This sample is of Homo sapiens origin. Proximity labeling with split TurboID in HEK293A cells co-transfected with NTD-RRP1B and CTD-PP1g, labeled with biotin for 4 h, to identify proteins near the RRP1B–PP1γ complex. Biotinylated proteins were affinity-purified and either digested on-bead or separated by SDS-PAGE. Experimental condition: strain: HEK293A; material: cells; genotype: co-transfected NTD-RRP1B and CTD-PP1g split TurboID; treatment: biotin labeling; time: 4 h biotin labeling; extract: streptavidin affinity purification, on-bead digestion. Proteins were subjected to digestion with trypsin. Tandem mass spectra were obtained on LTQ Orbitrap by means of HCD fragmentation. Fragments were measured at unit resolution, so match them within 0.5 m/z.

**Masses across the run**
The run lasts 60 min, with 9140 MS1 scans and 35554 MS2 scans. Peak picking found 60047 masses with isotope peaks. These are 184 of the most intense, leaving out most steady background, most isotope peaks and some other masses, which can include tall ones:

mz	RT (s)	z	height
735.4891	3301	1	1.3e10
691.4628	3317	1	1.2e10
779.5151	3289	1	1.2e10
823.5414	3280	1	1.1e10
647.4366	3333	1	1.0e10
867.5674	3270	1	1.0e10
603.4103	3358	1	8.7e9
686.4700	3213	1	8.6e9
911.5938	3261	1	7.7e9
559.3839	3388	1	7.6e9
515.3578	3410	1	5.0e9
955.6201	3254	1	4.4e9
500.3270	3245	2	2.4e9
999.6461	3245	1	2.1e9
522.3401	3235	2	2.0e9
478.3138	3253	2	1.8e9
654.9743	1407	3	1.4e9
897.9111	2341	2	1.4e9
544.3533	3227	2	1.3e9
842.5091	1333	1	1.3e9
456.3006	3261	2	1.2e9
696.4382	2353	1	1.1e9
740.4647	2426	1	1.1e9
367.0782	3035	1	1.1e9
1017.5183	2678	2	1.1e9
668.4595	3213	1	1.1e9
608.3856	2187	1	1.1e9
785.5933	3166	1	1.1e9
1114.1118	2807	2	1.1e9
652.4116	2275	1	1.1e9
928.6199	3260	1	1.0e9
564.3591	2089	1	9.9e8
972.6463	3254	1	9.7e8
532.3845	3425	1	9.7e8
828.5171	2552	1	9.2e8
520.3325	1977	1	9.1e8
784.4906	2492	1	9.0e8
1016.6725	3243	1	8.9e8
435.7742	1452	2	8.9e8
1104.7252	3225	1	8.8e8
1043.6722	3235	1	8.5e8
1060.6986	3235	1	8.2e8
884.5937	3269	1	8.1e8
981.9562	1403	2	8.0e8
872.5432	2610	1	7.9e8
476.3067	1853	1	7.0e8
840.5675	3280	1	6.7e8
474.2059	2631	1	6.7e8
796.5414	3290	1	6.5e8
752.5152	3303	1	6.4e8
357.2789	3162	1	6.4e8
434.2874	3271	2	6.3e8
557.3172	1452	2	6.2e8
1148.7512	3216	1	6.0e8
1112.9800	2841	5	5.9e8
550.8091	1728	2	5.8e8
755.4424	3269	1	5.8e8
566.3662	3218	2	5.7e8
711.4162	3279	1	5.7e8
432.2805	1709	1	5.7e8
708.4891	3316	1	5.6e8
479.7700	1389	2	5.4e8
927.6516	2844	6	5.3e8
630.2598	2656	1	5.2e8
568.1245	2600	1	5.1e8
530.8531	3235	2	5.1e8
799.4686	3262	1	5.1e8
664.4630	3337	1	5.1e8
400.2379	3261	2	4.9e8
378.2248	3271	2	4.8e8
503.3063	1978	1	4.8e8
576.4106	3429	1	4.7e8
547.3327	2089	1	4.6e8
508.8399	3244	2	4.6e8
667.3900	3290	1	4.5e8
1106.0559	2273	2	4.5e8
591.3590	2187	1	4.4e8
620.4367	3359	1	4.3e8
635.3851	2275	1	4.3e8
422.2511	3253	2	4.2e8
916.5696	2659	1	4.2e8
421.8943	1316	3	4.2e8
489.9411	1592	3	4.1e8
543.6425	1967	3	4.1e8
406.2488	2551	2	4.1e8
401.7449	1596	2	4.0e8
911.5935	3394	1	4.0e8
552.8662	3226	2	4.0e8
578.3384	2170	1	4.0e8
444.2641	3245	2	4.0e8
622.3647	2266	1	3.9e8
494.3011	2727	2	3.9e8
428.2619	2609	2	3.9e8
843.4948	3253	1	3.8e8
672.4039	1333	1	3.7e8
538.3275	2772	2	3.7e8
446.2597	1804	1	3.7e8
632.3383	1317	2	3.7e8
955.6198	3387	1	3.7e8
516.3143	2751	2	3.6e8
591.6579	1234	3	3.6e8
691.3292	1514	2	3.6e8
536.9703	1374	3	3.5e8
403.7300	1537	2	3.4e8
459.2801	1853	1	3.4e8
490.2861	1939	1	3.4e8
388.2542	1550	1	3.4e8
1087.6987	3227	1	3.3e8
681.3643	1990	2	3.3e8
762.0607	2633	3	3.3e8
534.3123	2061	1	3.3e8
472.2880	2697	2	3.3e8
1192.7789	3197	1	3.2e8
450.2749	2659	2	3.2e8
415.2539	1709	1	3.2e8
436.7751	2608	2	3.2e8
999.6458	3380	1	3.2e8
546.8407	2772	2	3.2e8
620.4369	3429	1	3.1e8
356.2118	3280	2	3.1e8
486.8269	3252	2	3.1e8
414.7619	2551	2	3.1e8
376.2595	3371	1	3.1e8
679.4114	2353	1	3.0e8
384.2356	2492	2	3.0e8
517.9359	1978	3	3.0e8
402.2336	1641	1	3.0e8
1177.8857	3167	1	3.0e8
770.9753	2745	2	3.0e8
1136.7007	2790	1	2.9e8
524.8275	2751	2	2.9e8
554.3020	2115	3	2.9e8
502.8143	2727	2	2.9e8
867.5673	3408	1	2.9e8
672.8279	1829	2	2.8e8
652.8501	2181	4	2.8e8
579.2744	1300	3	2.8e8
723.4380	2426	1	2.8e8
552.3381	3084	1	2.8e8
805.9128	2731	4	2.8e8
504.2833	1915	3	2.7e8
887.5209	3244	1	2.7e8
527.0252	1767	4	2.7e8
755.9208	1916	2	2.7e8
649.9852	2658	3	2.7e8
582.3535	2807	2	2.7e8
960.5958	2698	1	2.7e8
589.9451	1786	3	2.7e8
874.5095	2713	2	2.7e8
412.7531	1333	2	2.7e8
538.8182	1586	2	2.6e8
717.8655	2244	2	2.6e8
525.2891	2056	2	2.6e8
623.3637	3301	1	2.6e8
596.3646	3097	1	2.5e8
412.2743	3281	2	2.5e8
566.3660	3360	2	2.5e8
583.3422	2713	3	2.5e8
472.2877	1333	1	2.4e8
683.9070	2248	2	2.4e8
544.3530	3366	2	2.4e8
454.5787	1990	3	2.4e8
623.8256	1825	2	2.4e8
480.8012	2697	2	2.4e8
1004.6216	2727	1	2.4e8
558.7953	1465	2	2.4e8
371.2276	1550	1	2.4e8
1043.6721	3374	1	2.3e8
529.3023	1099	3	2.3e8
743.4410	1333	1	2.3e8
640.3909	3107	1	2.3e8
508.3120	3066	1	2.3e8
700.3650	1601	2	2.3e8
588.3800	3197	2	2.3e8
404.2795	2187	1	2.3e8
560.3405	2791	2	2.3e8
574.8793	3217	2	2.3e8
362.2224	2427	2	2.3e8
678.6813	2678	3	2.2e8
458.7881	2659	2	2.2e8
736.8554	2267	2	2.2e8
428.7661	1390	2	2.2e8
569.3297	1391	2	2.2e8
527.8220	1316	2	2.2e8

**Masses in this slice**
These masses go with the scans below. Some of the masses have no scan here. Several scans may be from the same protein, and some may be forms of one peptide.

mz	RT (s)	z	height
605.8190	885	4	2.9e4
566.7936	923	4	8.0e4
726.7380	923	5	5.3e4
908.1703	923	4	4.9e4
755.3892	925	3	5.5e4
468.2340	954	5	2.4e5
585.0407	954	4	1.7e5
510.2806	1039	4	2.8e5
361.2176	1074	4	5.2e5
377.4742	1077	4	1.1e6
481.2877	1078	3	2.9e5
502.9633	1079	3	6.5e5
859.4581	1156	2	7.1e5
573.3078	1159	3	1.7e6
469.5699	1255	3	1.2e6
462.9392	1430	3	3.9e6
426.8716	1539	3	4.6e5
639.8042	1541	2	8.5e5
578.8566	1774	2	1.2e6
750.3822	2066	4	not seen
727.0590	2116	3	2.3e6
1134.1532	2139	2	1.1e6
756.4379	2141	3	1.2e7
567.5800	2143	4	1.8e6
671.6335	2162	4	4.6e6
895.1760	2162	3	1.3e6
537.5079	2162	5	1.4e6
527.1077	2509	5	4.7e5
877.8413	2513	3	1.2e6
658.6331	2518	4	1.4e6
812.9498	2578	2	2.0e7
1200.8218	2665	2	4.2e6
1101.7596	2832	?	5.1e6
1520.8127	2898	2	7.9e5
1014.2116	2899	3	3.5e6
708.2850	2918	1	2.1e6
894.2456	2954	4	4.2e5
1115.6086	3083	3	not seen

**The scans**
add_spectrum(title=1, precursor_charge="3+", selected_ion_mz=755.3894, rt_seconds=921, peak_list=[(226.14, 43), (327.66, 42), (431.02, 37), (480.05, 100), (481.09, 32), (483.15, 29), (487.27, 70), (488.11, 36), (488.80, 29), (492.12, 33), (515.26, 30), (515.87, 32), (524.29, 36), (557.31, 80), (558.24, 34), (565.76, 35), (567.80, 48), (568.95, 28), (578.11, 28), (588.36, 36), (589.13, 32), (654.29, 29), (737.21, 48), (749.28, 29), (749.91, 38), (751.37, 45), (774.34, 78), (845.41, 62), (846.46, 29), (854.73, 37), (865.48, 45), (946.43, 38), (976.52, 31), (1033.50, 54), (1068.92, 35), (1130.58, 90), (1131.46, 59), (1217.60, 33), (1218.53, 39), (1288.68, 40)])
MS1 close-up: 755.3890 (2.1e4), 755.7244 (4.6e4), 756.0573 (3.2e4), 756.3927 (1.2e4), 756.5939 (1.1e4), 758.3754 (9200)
Proposed peptide: KGEQGGPPPKASPSTAGETPSGVK
ID confidence: high, 99%
Could also be: n/a
Source protein: Translation initiation factor eIF2B subunit delta (EIF2B4, Q9UI10)
Interpreted peaks: {"487.27": "y5+", "588.36": "y6+", "845.41": "y9+", "946.43": "y10+", "1033.50": "y11+", "1130.58": "y12+", "565.76": "y12++", "1217.60": "y13+", "1288.68": "y14+", "854.73": "y18++", "1068.92": "y23++", "557.31": "b6+", "654.29": "b7+", "327.66": "b7++", "751.37": "b8+", "976.52": "b10+", "488.80": "b10++", "524.29": "b11++", "567.80": "b12++", "483.15": "b5-NH3+", "774.34": "y8+ or b17++", "558.24": "b6+ isotope", "846.46": "y9+ isotope", "1131.46": "y12+ isotope"}

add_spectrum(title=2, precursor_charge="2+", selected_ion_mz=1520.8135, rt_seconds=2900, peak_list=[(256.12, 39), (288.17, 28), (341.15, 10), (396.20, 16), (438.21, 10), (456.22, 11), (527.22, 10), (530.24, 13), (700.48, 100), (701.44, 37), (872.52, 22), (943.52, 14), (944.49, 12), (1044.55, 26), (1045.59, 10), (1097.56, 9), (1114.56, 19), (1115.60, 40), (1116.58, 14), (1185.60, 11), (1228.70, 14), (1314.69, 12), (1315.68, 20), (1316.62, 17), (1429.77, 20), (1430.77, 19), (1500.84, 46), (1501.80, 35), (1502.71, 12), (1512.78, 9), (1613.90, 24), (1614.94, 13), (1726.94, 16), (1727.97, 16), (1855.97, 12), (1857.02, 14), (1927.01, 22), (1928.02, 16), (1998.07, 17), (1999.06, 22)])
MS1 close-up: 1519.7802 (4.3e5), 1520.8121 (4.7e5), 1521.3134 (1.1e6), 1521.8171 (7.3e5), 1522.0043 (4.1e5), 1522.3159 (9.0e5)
Proposed peptide: AAIISAEGDSKAAELIANSLATAGDGLIELR
ID confidence: high, 99%
Could also be: n/a
Source protein: Prohibitin 1 (PHB1, P35232)
Interpreted peaks: {"288.17": "y2+", "530.24": "y4+", "700.48": "y6+", "872.52": "y8+", "943.52": "y9+", "1044.55": "y10+", "1115.60": "y11+", "1228.70": "y12+", "1315.68": "y13+", "1429.77": "y14+", "1500.84": "y15+", "1613.90": "y16+", "1726.94": "y17+", "1855.97": "y18+", "1927.01": "y19+", "1998.07": "y20+", "256.12": "b3+", "456.22": "b5+", "527.22": "b6+", "1114.56": "b12+", "1185.60": "b13+", "1314.69": "b14+", "438.21": "b5-H2O+", "341.15": "a4+", "1097.56": "b12-NH3+ or y11-H2O+", "701.44": "y6+ isotope", "1045.59": "y10+ isotope", "1116.58": "y11+ isotope", "1316.62": "y13+ isotope", "1430.77": "y14+ isotope", "1501.80": "y15+ isotope", "1614.94": "y16+ isotope", "1727.97": "y17+ isotope", "1857.02": "y18+ isotope", "1928.02": "y19+ isotope", "1999.06": "y20+ isotope"}

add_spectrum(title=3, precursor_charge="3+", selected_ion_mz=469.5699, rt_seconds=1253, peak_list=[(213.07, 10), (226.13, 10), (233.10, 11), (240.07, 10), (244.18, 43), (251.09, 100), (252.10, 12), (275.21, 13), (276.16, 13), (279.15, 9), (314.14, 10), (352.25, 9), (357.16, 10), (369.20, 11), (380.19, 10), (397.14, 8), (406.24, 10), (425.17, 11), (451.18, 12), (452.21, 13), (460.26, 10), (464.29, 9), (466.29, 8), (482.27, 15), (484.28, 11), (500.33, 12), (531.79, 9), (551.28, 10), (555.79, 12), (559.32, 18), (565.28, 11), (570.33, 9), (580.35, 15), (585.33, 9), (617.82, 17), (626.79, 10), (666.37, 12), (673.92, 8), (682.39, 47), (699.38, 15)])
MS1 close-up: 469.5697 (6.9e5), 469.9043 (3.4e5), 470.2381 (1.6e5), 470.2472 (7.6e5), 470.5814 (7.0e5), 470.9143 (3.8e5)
Proposed peptide: DYETAKNYFKK
ID confidence: high, 98%
Could also be: n/a
Source protein: Double-stranded RNA-specific adenosine deaminase (ADAR, P55265)
Interpreted peaks: {"275.21": "y2+", "585.33": "y4+", "699.38": "y5+", "500.33": "y8++", "279.15": "b2+", "580.35": "b5+", "682.39": "y5-NH3+", "251.09": "a2+", "380.19": "a3+"}

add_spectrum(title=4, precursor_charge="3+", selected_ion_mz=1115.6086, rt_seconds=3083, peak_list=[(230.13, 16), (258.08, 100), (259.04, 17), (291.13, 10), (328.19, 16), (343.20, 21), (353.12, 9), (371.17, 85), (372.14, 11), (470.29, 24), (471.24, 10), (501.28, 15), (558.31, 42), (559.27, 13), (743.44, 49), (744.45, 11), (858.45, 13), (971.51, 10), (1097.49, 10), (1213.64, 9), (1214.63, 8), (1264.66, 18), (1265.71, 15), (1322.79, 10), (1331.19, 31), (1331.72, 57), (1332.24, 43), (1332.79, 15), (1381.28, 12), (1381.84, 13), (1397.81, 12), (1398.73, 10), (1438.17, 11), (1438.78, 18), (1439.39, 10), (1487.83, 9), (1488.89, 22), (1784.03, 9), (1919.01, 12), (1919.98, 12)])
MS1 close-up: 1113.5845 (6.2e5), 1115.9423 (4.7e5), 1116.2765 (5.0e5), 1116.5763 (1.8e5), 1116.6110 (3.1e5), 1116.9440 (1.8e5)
Proposed peptide: [Formyl]-TGAIVDVPVGEELLGRVVDALGNAIDGKGPIGSK
ID confidence: very low, 30%
Could also be: T[Formyl]GAIVDVPVGEELLGRVVDALGNAIDGKGPIGSK [very low, 5%]; something else [medium, 65%]
Source protein: ATP synthase F(1) complex subunit alpha, mitochondrial (ATP5F1A, P25705), if the peptide is right
Interpreted peaks for the leading candidate: {"291.13": "y3+", "501.28": "y5+", "558.31": "y6+", "743.44": "y8+", "858.45": "y9+", "971.51": "y10+", "1213.64": "y13+", "1397.81": "y15+", "1331.72": "y27++", "1438.17": "y29++", "1487.83": "y30++", "258.08": "b3+", "371.17": "b4+", "470.29": "b5+", "353.12": "b4-H2O+", "230.13": "a3+", "343.20": "a4+", "372.14": "b4+ isotope", "471.24": "b5+ isotope", "559.27": "y6+ isotope", "744.45": "y8+ isotope", "1214.63": "y13+ isotope", "1398.73": "y15+ isotope"}

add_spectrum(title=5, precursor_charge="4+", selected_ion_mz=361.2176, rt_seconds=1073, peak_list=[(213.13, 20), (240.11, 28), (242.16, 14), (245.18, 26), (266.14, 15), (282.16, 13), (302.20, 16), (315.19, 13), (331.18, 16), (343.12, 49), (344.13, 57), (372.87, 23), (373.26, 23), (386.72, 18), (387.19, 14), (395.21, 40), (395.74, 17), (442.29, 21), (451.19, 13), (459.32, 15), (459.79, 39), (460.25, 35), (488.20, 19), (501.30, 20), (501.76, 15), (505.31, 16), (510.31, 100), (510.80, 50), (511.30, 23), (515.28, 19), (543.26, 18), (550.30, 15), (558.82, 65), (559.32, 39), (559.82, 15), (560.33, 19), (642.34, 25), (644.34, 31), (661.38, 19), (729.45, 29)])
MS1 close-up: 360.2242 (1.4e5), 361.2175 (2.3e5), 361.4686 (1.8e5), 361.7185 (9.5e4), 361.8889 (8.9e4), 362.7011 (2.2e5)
Proposed peptide: IVLPTEKTTGARR
ID confidence: high, 99%
Could also be: n/a
Source protein: Deoxynucleotidyltransferase terminal-interacting protein 2 (DNTTIP2, Q5QJE6)
Interpreted peaks: {"459.32": "y4+", "661.38": "y6+", "395.21": "y7++", "459.79": "y8++", "510.31": "y9++", "558.82": "y10++", "213.13": "b2+", "543.26": "y5-NH3+", "331.18": "y2+ or y6++"}

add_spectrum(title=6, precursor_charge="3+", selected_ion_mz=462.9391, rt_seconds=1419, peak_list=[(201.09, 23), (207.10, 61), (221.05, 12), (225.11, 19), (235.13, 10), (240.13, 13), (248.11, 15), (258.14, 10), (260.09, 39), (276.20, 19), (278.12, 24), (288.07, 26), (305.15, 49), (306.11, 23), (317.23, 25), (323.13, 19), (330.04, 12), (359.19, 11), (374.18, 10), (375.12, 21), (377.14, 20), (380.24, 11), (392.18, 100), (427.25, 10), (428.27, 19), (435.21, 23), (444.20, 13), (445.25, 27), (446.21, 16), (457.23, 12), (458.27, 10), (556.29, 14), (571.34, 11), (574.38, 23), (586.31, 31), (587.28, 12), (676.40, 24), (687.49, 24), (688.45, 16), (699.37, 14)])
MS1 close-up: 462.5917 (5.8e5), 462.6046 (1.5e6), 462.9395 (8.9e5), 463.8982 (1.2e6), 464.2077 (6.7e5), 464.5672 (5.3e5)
Proposed peptide: no reliable match

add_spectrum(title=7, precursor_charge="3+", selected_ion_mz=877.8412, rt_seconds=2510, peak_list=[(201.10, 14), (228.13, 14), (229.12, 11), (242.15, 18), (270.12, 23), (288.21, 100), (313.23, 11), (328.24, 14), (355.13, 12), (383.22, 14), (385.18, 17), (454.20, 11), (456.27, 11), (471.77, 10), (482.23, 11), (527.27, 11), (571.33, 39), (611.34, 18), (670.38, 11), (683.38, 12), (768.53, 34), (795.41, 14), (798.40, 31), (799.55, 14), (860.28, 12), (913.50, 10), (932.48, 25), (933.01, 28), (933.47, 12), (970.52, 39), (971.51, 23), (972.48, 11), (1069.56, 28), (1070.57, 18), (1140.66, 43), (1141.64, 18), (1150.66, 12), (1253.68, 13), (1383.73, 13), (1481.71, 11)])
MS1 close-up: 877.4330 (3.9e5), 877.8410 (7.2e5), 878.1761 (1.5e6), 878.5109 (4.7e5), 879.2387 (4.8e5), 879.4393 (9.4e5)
Proposed peptide: IKAKDIVPGDIVEIAVGDKVPADIR
ID confidence: high, 99%
Could also be: n/a
Source protein: Sarcoplasmic/endoplasmic reticulum calcium ATPase 2 (ATP2A2, P16615)
Interpreted peaks: {"288.21": "y2+", "571.33": "y5+", "670.38": "y6+", "798.40": "y7+", "913.50": "y8+", "970.52": "y9+", "1069.56": "y10+", "1140.66": "y11+", "1253.68": "y12+", "1481.71": "y14+", "933.01": "y18++", "242.15": "b2+", "313.23": "b3+", "768.53": "b7+", "1150.66": "b11+", "860.28": "b17++", "385.18": "y3-H2O+", "456.27": "y4-H2O+", "799.55": "y7+ isotope", "971.51": "y9+ isotope", "1070.57": "y10+ isotope", "1141.64": "y11+ isotope"}

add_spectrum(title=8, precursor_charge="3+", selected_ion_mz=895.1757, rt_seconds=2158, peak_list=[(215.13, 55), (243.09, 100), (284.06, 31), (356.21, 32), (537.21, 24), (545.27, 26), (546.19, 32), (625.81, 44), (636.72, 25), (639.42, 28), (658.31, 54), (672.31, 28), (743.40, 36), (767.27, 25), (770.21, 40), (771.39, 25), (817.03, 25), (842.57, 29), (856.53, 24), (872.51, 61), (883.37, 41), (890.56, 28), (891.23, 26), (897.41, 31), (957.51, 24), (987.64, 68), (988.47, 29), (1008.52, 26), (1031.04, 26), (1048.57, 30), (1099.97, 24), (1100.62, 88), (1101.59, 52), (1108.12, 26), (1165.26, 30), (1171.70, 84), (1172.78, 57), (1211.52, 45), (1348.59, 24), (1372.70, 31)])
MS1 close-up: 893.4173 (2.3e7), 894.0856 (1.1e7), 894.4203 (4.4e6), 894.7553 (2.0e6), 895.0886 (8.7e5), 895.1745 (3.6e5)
Proposed peptide: ELIIGDRQTGKTSIAIDTIINQKR
ID confidence: fairly high, 90%
Could also be: n/a
Source protein: ATP synthase F(1) complex subunit alpha, mitochondrial (ATP5F1A, P25705)
Interpreted peaks: {"545.27": "y4+", "658.31": "y5+", "872.51": "y7+", "987.64": "y8+", "1100.62": "y9+", "1171.70": "y10+", "1108.12": "y20++", "243.09": "b2+", "356.21": "b3+", "1211.52": "b11+", "957.51": "b18++", "1008.52": "b9-H2O+", "215.13": "a2+", "988.47": "y8+ isotope", "1101.59": "y9+ isotope", "1172.78": "y10+ isotope"}

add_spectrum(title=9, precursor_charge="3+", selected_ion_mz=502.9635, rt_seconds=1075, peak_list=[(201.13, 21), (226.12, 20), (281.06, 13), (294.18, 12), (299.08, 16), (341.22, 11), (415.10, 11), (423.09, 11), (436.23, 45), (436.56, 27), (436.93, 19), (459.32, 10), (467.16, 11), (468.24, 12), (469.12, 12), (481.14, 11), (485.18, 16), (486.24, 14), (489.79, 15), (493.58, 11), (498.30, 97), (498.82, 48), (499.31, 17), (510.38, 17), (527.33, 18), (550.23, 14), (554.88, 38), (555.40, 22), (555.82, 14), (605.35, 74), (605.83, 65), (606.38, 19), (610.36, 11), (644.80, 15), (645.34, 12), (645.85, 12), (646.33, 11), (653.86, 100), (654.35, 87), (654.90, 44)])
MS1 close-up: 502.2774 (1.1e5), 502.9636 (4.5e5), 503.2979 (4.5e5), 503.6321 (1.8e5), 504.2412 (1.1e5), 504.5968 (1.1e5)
Proposed peptide: VTPTLPKQDRPVR
ID confidence: fairly high, 90%
Could also be: n/a
Source protein: Histone lysine demethylase PHF8 (PHF8, Q9UPP1)
Interpreted peaks: {"527.33": "y4+", "498.30": "y8++", "554.88": "y9++", "605.35": "y10++", "653.86": "y11++", "436.23": "y11+++", "201.13": "b2+"}

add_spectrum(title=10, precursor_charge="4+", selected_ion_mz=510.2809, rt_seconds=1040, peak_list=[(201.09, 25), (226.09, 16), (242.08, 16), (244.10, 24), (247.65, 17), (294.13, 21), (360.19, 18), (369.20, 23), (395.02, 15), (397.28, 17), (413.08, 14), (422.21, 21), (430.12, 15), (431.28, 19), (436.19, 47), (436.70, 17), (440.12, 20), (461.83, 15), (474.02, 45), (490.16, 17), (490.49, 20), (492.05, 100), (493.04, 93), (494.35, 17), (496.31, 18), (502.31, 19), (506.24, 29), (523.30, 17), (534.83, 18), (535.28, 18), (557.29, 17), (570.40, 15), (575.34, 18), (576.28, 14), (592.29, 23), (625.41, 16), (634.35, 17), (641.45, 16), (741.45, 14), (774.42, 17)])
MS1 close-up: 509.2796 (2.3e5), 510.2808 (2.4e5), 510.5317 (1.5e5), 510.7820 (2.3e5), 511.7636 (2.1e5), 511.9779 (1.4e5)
Proposed peptide: KAEVEGKDLPEHAVLKM[Oxidation]K
ID confidence: high, 99%
Could also be: n/a
Source protein: Heterogeneous nuclear ribonucleoprotein U (HNRNPU, Q00839)
Interpreted peaks: {"294.13": "y2+", "422.21": "y3+", "535.28": "y4+", "634.35": "y5+", "741.45": "y13++", "557.29": "b5+"}

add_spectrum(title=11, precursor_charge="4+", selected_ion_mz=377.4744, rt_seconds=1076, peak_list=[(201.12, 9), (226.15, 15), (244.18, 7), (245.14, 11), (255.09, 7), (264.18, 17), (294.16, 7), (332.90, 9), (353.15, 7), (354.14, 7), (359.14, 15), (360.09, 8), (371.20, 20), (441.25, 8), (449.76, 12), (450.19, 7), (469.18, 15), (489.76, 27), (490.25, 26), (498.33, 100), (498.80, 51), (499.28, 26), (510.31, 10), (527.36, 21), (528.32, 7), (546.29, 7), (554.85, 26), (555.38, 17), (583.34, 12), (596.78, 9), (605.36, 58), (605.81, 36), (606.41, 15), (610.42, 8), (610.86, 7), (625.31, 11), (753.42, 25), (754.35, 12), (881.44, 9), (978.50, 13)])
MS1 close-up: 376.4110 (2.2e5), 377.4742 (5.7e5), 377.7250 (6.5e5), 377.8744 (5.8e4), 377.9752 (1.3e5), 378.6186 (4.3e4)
The same neutral mass as scan 9, at another charge and at about the same time. Shared peaks include that scan's b2+, y4+, y8++, y9++ and y10++.
Proposed peptide: VTPTLPKQDRPVR
ID confidence: high, 99%
Could also be: n/a
Source protein: Histone lysine demethylase PHF8 (PHF8, Q9UPP1)
Interpreted peaks: {"371.20": "y3+", "527.36": "y4+", "264.18": "y4++", "449.76": "y7++", "498.33": "y8++", "332.90": "y8+++", "554.85": "y9++", "605.36": "y10++", "201.12": "b2+", "353.15": "y3-H2O+", "354.14": "y3-NH3+", "510.31": "y4-NH3+", "625.31": "y5-NH3+", "753.42": "y6-NH3+", "978.50": "y8-NH3+", "528.32": "y4+ isotope", "754.35": "y6-NH3+ isotope"}

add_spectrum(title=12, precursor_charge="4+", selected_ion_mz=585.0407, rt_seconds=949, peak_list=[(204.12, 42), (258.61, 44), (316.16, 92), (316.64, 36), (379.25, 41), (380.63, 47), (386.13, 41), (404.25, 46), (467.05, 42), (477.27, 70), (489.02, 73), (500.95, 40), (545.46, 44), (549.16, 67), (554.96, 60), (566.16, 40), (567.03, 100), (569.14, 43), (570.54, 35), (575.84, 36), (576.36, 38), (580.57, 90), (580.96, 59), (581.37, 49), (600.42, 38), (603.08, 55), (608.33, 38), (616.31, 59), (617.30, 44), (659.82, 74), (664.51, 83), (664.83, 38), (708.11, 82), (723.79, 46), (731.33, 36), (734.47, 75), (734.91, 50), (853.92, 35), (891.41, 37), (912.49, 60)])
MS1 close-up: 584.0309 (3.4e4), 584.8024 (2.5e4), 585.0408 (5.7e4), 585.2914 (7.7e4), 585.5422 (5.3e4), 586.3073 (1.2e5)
Proposed peptide: HGLAHDEMKSPREPGYKAEGK
ID confidence: high, 99%
Could also be: n/a
Source protein: Thyroid hormone receptor-associated protein 3 (THRAP3, Q9Y2W1)
Interpreted peaks: {"204.12": "y2+", "404.25": "y4+", "616.31": "y11++", "659.82": "y12++", "723.79": "y13++", "853.92": "y15++", "379.25": "b4+", "258.61": "b5++", "380.63": "b7++", "891.41": "b8+", "580.57": "parent-H2O++++"}

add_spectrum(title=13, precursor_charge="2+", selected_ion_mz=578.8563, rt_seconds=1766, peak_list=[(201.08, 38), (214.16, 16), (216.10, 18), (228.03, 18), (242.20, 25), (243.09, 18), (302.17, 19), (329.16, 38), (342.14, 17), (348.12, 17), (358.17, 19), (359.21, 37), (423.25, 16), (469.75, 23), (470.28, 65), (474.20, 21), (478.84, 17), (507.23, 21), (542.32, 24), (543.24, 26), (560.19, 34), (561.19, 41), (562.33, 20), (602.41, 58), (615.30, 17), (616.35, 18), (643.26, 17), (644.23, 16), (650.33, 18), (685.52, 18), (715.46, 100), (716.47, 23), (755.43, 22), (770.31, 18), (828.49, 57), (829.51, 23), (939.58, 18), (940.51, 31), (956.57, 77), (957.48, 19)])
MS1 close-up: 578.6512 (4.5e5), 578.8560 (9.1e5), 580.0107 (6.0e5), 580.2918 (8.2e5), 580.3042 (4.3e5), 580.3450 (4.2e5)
Proposed peptide: TVQLIKDLAR
ID confidence: high, 99%
Could also be: n/a
Source protein: Histone lysine demethylase PHF8 (PHF8, Q9UPP1)
Interpreted peaks: {"359.21": "y3+", "474.20": "y4+", "602.41": "y5+", "715.46": "y6+", "358.17": "y6++", "828.49": "y7+", "956.57": "y8+", "478.84": "y8++", "201.08": "b2+", "329.16": "b3+", "228.03": "y2-H2O+", "939.58": "y8-NH3+", "342.14": "y3-NH3+ or b6++", "716.47": "y6+ isotope", "829.51": "y7+ isotope", "957.48": "y8+ isotope"}

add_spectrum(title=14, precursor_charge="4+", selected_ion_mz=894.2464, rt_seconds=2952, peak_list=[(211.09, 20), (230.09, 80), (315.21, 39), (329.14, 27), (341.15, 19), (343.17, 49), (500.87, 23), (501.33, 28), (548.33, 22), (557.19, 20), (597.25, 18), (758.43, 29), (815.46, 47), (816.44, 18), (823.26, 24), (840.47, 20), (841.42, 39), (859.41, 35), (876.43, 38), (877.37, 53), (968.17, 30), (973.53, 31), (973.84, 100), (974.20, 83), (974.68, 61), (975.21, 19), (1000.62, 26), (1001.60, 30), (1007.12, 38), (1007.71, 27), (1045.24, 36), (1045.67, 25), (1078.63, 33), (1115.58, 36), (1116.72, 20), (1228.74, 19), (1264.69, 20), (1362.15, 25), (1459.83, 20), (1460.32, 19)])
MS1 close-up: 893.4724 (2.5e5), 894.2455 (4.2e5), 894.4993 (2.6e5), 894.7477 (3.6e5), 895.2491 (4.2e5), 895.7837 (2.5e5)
Proposed peptide: TGAIVDVPVGEELLGRVVDALGNAIDGKGPIGSKTR
ID confidence: fairly high, 90%
Could also be: n/a
Source protein: ATP synthase F(1) complex subunit alpha, mitochondrial (ATP5F1A, P25705)
Interpreted peaks: {"548.33": "y5+", "758.43": "y7+", "815.46": "y8+", "1000.62": "y10+", "500.87": "y10++", "1115.58": "y11+", "1228.74": "y12+", "1362.15": "y27++", "1459.83": "y29++", "973.84": "y29+++", "1045.24": "y31+++", "230.09": "b3+", "343.17": "b4+", "557.19": "b6+", "315.21": "a4+", "840.47": "y25-H2O+++ or y25-NH3+++", "816.44": "y8+ isotope", "1116.72": "y11+ isotope"}

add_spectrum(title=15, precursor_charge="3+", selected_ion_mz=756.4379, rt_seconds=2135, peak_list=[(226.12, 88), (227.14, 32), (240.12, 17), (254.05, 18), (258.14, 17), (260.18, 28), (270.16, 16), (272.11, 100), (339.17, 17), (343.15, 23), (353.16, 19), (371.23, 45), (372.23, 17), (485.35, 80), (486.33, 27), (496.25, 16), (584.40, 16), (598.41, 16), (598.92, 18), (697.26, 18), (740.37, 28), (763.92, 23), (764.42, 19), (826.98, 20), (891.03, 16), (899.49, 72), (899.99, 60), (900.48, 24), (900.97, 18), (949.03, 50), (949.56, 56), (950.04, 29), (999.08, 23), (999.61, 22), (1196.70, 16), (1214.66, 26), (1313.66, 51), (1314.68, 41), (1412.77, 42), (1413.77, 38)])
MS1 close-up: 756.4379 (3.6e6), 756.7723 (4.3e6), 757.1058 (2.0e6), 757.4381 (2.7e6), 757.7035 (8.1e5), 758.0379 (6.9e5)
Proposed peptide: TAVVVGTITDDVRVQEVPKLK
ID confidence: fairly high, 90%
Could also be: n/a
Source protein: Large ribosomal subunit protein eL18 (RPL18, Q07020)
Interpreted peaks: {"260.18": "y2+", "485.35": "y4+", "584.40": "y5+", "598.41": "y10++", "763.92": "y13++", "899.49": "y16++", "949.03": "y17++", "272.11": "b3+", "371.23": "b4+", "254.05": "b3-H2O+", "353.16": "b4-H2O+", "343.15": "a4+", "486.33": "y4+ isotope"}

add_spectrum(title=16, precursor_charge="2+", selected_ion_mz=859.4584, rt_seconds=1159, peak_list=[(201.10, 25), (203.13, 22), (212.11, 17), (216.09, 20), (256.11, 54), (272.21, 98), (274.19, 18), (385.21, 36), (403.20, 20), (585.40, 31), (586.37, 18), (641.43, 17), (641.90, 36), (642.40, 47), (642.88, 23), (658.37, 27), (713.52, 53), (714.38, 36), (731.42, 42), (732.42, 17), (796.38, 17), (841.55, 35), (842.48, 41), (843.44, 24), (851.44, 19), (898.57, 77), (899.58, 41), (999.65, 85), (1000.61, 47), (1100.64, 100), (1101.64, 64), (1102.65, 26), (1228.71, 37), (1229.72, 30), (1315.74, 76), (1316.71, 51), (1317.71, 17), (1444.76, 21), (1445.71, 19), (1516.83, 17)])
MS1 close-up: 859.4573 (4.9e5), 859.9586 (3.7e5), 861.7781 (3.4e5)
Proposed peptide: TTAESQTTGKQSLIPR
ID confidence: high, 99%
Could also be: n/a
Source protein: Deoxynucleotidyltransferase terminal-interacting protein 2 (DNTTIP2, Q5QJE6)
Interpreted peaks: {"272.21": "y2+", "585.40": "y5+", "713.52": "y6+", "841.55": "y7+", "898.57": "y8+", "999.65": "y9+", "1100.64": "y10+", "1228.71": "y11+", "1315.74": "y12+", "1444.76": "y13+", "203.13": "b2+", "274.19": "b3+", "403.20": "b4+", "256.11": "b3-H2O+", "385.21": "y3+ or b4-H2O+", "658.37": "y12++ or b13-H2O++", "851.44": "parent-NH3++", "899.58": "y8+ isotope", "1000.61": "y9+ isotope", "1101.64": "y10+ isotope", "1229.72": "y11+ isotope", "1316.71": "y12+ isotope", "1445.71": "y13+ isotope"}

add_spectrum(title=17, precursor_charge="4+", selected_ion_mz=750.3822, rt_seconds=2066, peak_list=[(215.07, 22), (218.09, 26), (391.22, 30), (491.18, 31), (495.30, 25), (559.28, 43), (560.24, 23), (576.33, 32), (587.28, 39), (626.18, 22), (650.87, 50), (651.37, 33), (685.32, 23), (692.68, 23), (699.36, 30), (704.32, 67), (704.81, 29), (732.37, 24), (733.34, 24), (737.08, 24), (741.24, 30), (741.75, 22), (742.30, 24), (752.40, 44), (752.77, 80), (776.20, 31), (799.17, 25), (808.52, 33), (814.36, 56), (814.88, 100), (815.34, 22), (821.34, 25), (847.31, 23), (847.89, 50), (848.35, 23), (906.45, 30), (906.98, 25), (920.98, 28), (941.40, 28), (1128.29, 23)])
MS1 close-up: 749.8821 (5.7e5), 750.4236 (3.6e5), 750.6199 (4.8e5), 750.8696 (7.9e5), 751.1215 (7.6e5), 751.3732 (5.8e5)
Proposed peptide: KDM[Oxidation]LFNQLIEM[Oxidation]ALLSLGYSHSSAAQAK
ID confidence: fairly high, 90%
Could also be: n/a
Source protein: DNA-binding protein SATB1 (SATB1, Q01826)
Interpreted peaks: {"218.09": "y2+", "799.17": "y8+", "391.22": "b3+", "651.37": "b5+", "847.31": "b14++"}

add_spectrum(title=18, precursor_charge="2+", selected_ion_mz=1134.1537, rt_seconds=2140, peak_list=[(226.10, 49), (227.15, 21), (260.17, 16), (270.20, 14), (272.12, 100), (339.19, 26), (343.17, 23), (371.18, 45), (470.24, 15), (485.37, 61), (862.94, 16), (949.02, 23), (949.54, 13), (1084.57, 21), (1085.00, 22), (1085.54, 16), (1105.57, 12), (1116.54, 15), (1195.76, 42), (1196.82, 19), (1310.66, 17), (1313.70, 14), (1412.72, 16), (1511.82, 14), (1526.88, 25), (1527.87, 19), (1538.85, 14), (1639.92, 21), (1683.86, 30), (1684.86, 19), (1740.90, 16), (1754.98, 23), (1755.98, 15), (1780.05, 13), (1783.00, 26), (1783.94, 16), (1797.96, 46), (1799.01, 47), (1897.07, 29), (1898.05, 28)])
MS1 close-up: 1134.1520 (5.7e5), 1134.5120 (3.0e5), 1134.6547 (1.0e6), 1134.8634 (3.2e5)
Same neutral mass as scan 15, at another charge and at about the same time. The peaks in common include that scan's b3+, b4+, y2+, y4+ and y17++.
Proposed peptide: TAVVVGTITDDVRVQEVPKLK
ID confidence: high, 99%
Could also be: n/a
Source protein: Large ribosomal subunit protein eL18 (RPL18, Q07020)
Interpreted peaks: {"260.17": "y2+", "485.37": "y4+", "1195.76": "y10+", "1526.88": "y13+", "1639.92": "y14+", "1740.90": "y15+", "1797.96": "y16+", "1897.07": "y17+", "949.02": "y17++", "272.12": "b3+", "371.18": "b4+", "470.24": "b5+", "1683.86": "b16+", "1783.00": "b17+", "1780.05": "y16-H2O+", "343.17": "a4+", "1754.98": "a17+", "1310.66": "b13-NH3+ or y11+", "1196.82": "y10+ isotope", "1527.87": "y13+ isotope", "1684.86": "b16+ isotope", "1783.94": "b17+ isotope", "1799.01": "y16+ isotope", "1898.05": "y17+ isotope"}

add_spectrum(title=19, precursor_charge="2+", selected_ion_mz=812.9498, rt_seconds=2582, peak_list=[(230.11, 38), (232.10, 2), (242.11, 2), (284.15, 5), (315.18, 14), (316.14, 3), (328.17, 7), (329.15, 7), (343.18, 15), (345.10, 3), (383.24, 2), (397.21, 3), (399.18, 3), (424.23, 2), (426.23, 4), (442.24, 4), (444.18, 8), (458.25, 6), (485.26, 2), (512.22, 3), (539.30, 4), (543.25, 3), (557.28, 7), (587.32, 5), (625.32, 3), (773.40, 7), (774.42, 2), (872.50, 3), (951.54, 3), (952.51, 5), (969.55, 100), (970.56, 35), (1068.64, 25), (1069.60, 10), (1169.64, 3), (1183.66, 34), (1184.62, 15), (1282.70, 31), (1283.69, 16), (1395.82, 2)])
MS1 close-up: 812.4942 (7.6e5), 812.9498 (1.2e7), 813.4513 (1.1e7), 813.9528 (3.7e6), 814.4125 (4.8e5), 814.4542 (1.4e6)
Against scan 14, the neutral mass is about 1949.07 Da lighter. Recurring here: scan 14's b3+, b4+ and b6+. Moved by the same mass, divided by the ion's charge: that scan's y29++ to 485.26 (y9++ here).
Proposed peptide: TGAIVDVPVGEELLGR
ID confidence: high, 99%
Could also be: n/a
Source protein: ATP synthase F(1) complex subunit alpha, mitochondrial (ATP5F1A, P25705)
Interpreted peaks: {"232.10": "y2+", "345.10": "y3+", "458.25": "y4+", "587.32": "y5+", "773.40": "y7+", "872.50": "y8+", "969.55": "y9+", "485.26": "y9++", "1068.64": "y10+", "1183.66": "y11+", "1282.70": "y12+", "1395.82": "y13+", "230.11": "b3+", "343.18": "b4+", "442.24": "b5+", "557.28": "b6+", "328.17": "y3-NH3+", "951.54": "y9-H2O+", "952.51": "y9-NH3+", "424.23": "b5-H2O+", "539.30": "b6-H2O+", "315.18": "a4+", "774.42": "y7+ isotope", "970.56": "y9+ isotope", "1069.60": "y10+ isotope", "1184.62": "y11+ isotope", "1283.69": "y12+ isotope"}

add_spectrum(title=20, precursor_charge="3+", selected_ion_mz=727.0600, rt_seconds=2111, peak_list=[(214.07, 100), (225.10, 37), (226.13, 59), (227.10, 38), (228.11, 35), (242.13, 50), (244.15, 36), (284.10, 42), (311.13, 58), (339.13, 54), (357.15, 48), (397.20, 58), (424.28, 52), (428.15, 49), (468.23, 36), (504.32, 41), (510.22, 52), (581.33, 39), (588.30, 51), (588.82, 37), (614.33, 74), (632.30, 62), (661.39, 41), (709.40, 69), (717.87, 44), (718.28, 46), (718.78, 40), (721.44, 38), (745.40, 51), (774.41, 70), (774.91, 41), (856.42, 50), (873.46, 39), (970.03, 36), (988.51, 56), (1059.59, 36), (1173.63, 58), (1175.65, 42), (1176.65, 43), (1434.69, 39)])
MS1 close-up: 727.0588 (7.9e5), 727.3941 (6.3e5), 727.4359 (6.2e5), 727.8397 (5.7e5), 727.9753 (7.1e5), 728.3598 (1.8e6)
Proposed peptide: QLGGLYINFNADKLQSNKR
ID confidence: high, 99%
Could also be: n/a
Source protein: Deoxynucleotidyltransferase terminal-interacting protein 2 (DNTTIP2, Q5QJE6)
Interpreted peaks: {"504.32": "y4+", "873.46": "y7+", "988.51": "y8+", "1059.59": "y9+", "1173.63": "y10+", "856.42": "y14++", "242.13": "b2+", "225.10": "b2-NH3+", "339.13": "b4-NH3+", "214.07": "a2+", "614.33": "b6-H2O+ or y5-H2O+", "632.30": "y5+ or b6+", "717.87": "y12++ or b13++", "745.40": "y6+ or b7+", "774.41": "y13++ or b14++", "1434.69": "y12+ or b13+"}

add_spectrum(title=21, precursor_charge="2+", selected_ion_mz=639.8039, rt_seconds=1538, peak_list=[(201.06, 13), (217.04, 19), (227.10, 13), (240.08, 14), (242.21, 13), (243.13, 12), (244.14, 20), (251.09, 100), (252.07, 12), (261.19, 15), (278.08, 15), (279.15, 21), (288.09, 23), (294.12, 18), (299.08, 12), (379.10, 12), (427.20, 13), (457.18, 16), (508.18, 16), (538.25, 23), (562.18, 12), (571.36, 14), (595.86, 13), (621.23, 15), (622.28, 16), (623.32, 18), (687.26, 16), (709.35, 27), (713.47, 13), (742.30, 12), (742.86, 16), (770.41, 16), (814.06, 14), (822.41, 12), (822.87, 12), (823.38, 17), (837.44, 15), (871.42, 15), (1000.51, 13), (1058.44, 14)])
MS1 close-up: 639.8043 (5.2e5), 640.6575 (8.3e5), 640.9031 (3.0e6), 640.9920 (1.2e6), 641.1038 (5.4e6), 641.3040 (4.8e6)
Compared with scan 3, this peptide measures about 128.09 Da lighter. Shared peaks include that scan's b2+. Moved by the same mass: that scan's y4+ to 457.18 (y3+ here), y5+ to 571.36 (y4+ here).
Proposed peptide: DYETAKNYFK
ID confidence: high, 99%
Could also be: n/a
Source protein: Double-stranded RNA-specific adenosine deaminase (ADAR, P55265)
Interpreted peaks: {"294.12": "y2+", "457.18": "y3+", "571.36": "y4+", "770.41": "y6+", "871.42": "y7+", "1000.51": "y8+", "279.15": "b2+", "822.41": "b7+", "562.18": "b5-H2O+", "251.09": "a2+"}

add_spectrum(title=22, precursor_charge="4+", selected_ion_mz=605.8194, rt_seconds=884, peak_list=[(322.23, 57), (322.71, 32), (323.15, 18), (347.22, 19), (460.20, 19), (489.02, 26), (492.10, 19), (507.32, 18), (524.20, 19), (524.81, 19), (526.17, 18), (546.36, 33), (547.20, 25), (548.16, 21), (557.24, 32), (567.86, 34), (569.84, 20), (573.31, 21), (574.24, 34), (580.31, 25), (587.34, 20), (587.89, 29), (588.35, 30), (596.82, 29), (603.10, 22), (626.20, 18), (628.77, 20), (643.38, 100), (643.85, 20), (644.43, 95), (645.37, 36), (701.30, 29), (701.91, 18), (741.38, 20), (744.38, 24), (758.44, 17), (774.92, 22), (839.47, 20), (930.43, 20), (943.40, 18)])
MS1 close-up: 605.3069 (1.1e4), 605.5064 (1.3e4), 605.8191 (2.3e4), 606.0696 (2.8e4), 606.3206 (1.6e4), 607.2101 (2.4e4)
Compared with scan 1, the neutral mass is about 156.10 Da heavier. The peaks in common include scan 1's b6+, b10++, b11++ and b12++. Shifted by that mass, divided by the ion's charge: that scan's y5+ to 643.38 (y6+ here), y6+ to 744.38 (y7+ here), y12++ to 643.85 (y13++ here).
Proposed peptide: KGEQGGPPPKASPSTAGETPSGVKR
ID confidence: fairly high, 90%
Could also be: n/a
Source protein: Translation initiation factor eIF2B subunit delta (EIF2B4, Q9UI10)
Interpreted peaks: {"546.36": "y5+", "643.38": "y6+", "322.23": "y6++", "744.38": "y7+", "930.43": "y9+", "643.85": "y13++", "557.24": "b6+", "489.02": "b10++", "524.20": "b11++", "567.86": "b12++"}

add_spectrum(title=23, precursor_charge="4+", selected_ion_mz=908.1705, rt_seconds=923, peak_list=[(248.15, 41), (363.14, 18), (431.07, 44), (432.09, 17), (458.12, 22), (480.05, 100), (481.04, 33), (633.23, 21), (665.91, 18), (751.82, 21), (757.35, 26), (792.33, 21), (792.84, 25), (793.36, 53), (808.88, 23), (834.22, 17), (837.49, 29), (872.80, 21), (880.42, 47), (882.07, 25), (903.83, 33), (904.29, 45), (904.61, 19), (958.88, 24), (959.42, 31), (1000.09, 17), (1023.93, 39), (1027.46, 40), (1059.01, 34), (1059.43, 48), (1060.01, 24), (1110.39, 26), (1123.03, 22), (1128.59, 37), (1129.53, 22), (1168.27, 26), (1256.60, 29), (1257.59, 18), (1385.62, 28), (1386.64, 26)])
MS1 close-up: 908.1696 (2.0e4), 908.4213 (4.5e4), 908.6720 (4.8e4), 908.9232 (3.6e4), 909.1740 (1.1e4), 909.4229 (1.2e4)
Proposed peptide: KSSSKDSRPSQAAGDNQGDEAKEQTFSGGTSQDTK
ID confidence: high, 99%
Could also be: n/a
Source protein: Thyroid hormone receptor-associated protein 3 (THRAP3, Q9Y2W1)
Interpreted peaks: {"248.15": "y2+", "363.14": "y3+", "793.36": "y8+", "880.42": "y9+", "1027.46": "y10+", "1128.59": "y11+", "1256.60": "y12+", "1385.62": "y13+", "757.35": "y14++", "792.84": "y15++", "1000.09": "y29+++", "633.23": "b6+", "665.91": "b13++", "751.82": "b15++", "808.88": "b16++", "872.80": "b17++", "959.42": "b19++", "1023.93": "b20++", "1059.43": "b21++", "1123.03": "b22++", "792.33": "b23+++", "903.83": "parent-H2O++++", "1129.53": "y11+ isotope", "1257.59": "y12+ isotope", "1386.64": "y13+ isotope"}

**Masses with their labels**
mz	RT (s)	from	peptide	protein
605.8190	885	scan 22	KGEQGGPPPKASPSTAGETPSGVKR	EIF2B4
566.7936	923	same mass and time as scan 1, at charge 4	KGEQGGPPPKASPSTAGETPSGVK	EIF2B4
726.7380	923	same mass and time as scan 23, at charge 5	KSSSKDSRPSQAAGDNQGDEAKEQTFSGGTSQDTK	THRAP3
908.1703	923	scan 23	KSSSKDSRPSQAAGDNQGDEAKEQTFSGGTSQDTK	THRAP3
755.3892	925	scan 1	KGEQGGPPPKASPSTAGETPSGVK	EIF2B4
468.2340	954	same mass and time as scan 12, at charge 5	HGLAHDEMKSPREPGYKAEGK	THRAP3
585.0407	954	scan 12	HGLAHDEMKSPREPGYKAEGK	THRAP3
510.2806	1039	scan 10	KAEVEGKDLPEHAVLKM[Oxidation]K	HNRNPU
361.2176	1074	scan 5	IVLPTEKTTGARR	DNTTIP2
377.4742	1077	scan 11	VTPTLPKQDRPVR	PHF8
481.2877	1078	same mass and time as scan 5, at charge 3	IVLPTEKTTGARR	DNTTIP2
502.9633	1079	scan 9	VTPTLPKQDRPVR	PHF8
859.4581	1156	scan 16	TTAESQTTGKQSLIPR	DNTTIP2
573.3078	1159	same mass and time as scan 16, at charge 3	TTAESQTTGKQSLIPR	DNTTIP2
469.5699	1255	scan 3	DYETAKNYFKK	ADAR
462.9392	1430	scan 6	no label	-
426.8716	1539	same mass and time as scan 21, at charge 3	DYETAKNYFK	ADAR
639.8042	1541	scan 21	DYETAKNYFK	ADAR
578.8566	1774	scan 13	TVQLIKDLAR	PHF8
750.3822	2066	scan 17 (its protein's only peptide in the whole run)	KDM[Oxidation]LFNQLIEM[Oxidation]ALLSLGYSHSSAAQAK	SATB1 (rests on one peptide)
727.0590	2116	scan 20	QLGGLYINFNADKLQSNKR	DNTTIP2
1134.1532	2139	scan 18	TAVVVGTITDDVRVQEVPKLK	RPL18
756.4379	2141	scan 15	TAVVVGTITDDVRVQEVPKLK	RPL18
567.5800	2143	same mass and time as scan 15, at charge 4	TAVVVGTITDDVRVQEVPKLK	RPL18
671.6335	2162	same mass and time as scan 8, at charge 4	ELIIGDRQTGKTSIAIDTIINQKR	ATP5F1A
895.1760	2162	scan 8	ELIIGDRQTGKTSIAIDTIINQKR	ATP5F1A
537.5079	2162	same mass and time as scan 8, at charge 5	ELIIGDRQTGKTSIAIDTIINQKR	ATP5F1A
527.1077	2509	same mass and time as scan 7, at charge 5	IKAKDIVPGDIVEIAVGDKVPADIR	ATP2A2
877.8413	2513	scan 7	IKAKDIVPGDIVEIAVGDKVPADIR	ATP2A2
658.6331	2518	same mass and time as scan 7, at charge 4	IKAKDIVPGDIVEIAVGDKVPADIR	ATP2A2
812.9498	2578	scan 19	TGAIVDVPVGEELLGR	ATP5F1A
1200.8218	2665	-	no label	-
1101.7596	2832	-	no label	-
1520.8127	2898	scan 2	AAIISAEGDSKAAELIANSLATAGDGLIELR	PHB1
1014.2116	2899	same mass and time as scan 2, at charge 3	AAIISAEGDSKAAELIANSLATAGDGLIELR	PHB1
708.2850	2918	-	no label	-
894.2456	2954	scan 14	TGAIVDVPVGEELLGRVVDALGNAIDGKGPIGSKTR	ATP5F1A
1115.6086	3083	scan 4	[Formyl]-TGAIVDVPVGEELLGRVVDALGNAIDGKGPIGSK (only a guess)	ATP5F1A, if the peptide is right

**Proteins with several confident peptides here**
- Scans 1 and 22: 2 peptides of Translation initiation factor eIF2B subunit delta (EIF2B4, Q9UI10). These scans cover residues 119-143 of its 523 residues.
- Scans 3 and 21: 2 peptides of Double-stranded RNA-specific adenosine deaminase (ADAR, P55265). These scans cover residues 1191-1201 of its 1226 residues.
- Scans 5, 16 and 20: 3 peptides of Deoxynucleotidyltransferase terminal-interacting protein 2 (DNTTIP2, Q5QJE6). These scans cover residues 45-60, 153-165 and 572-590 of its 756 residues.
- Scans 8, 14 and 19: 3 peptides of ATP synthase F(1) complex subunit alpha, mitochondrial (ATP5F1A, P25705). These scans cover residues 134-169 and 208-231 of its 553 residues. Scan 4 may belong here too.
- Scans 9, 11 and 13: 2 peptides of Histone lysine demethylase PHF8 (PHF8, Q9UPP1). These scans cover residues 462-471 and 885-897 of its 1060 residues.
- Scans 12 and 23: 2 peptides of Thyroid hormone receptor-associated protein 3 (THRAP3, Q9Y2W1). These scans cover residues 181-215 and 689-709 of its 955 residues.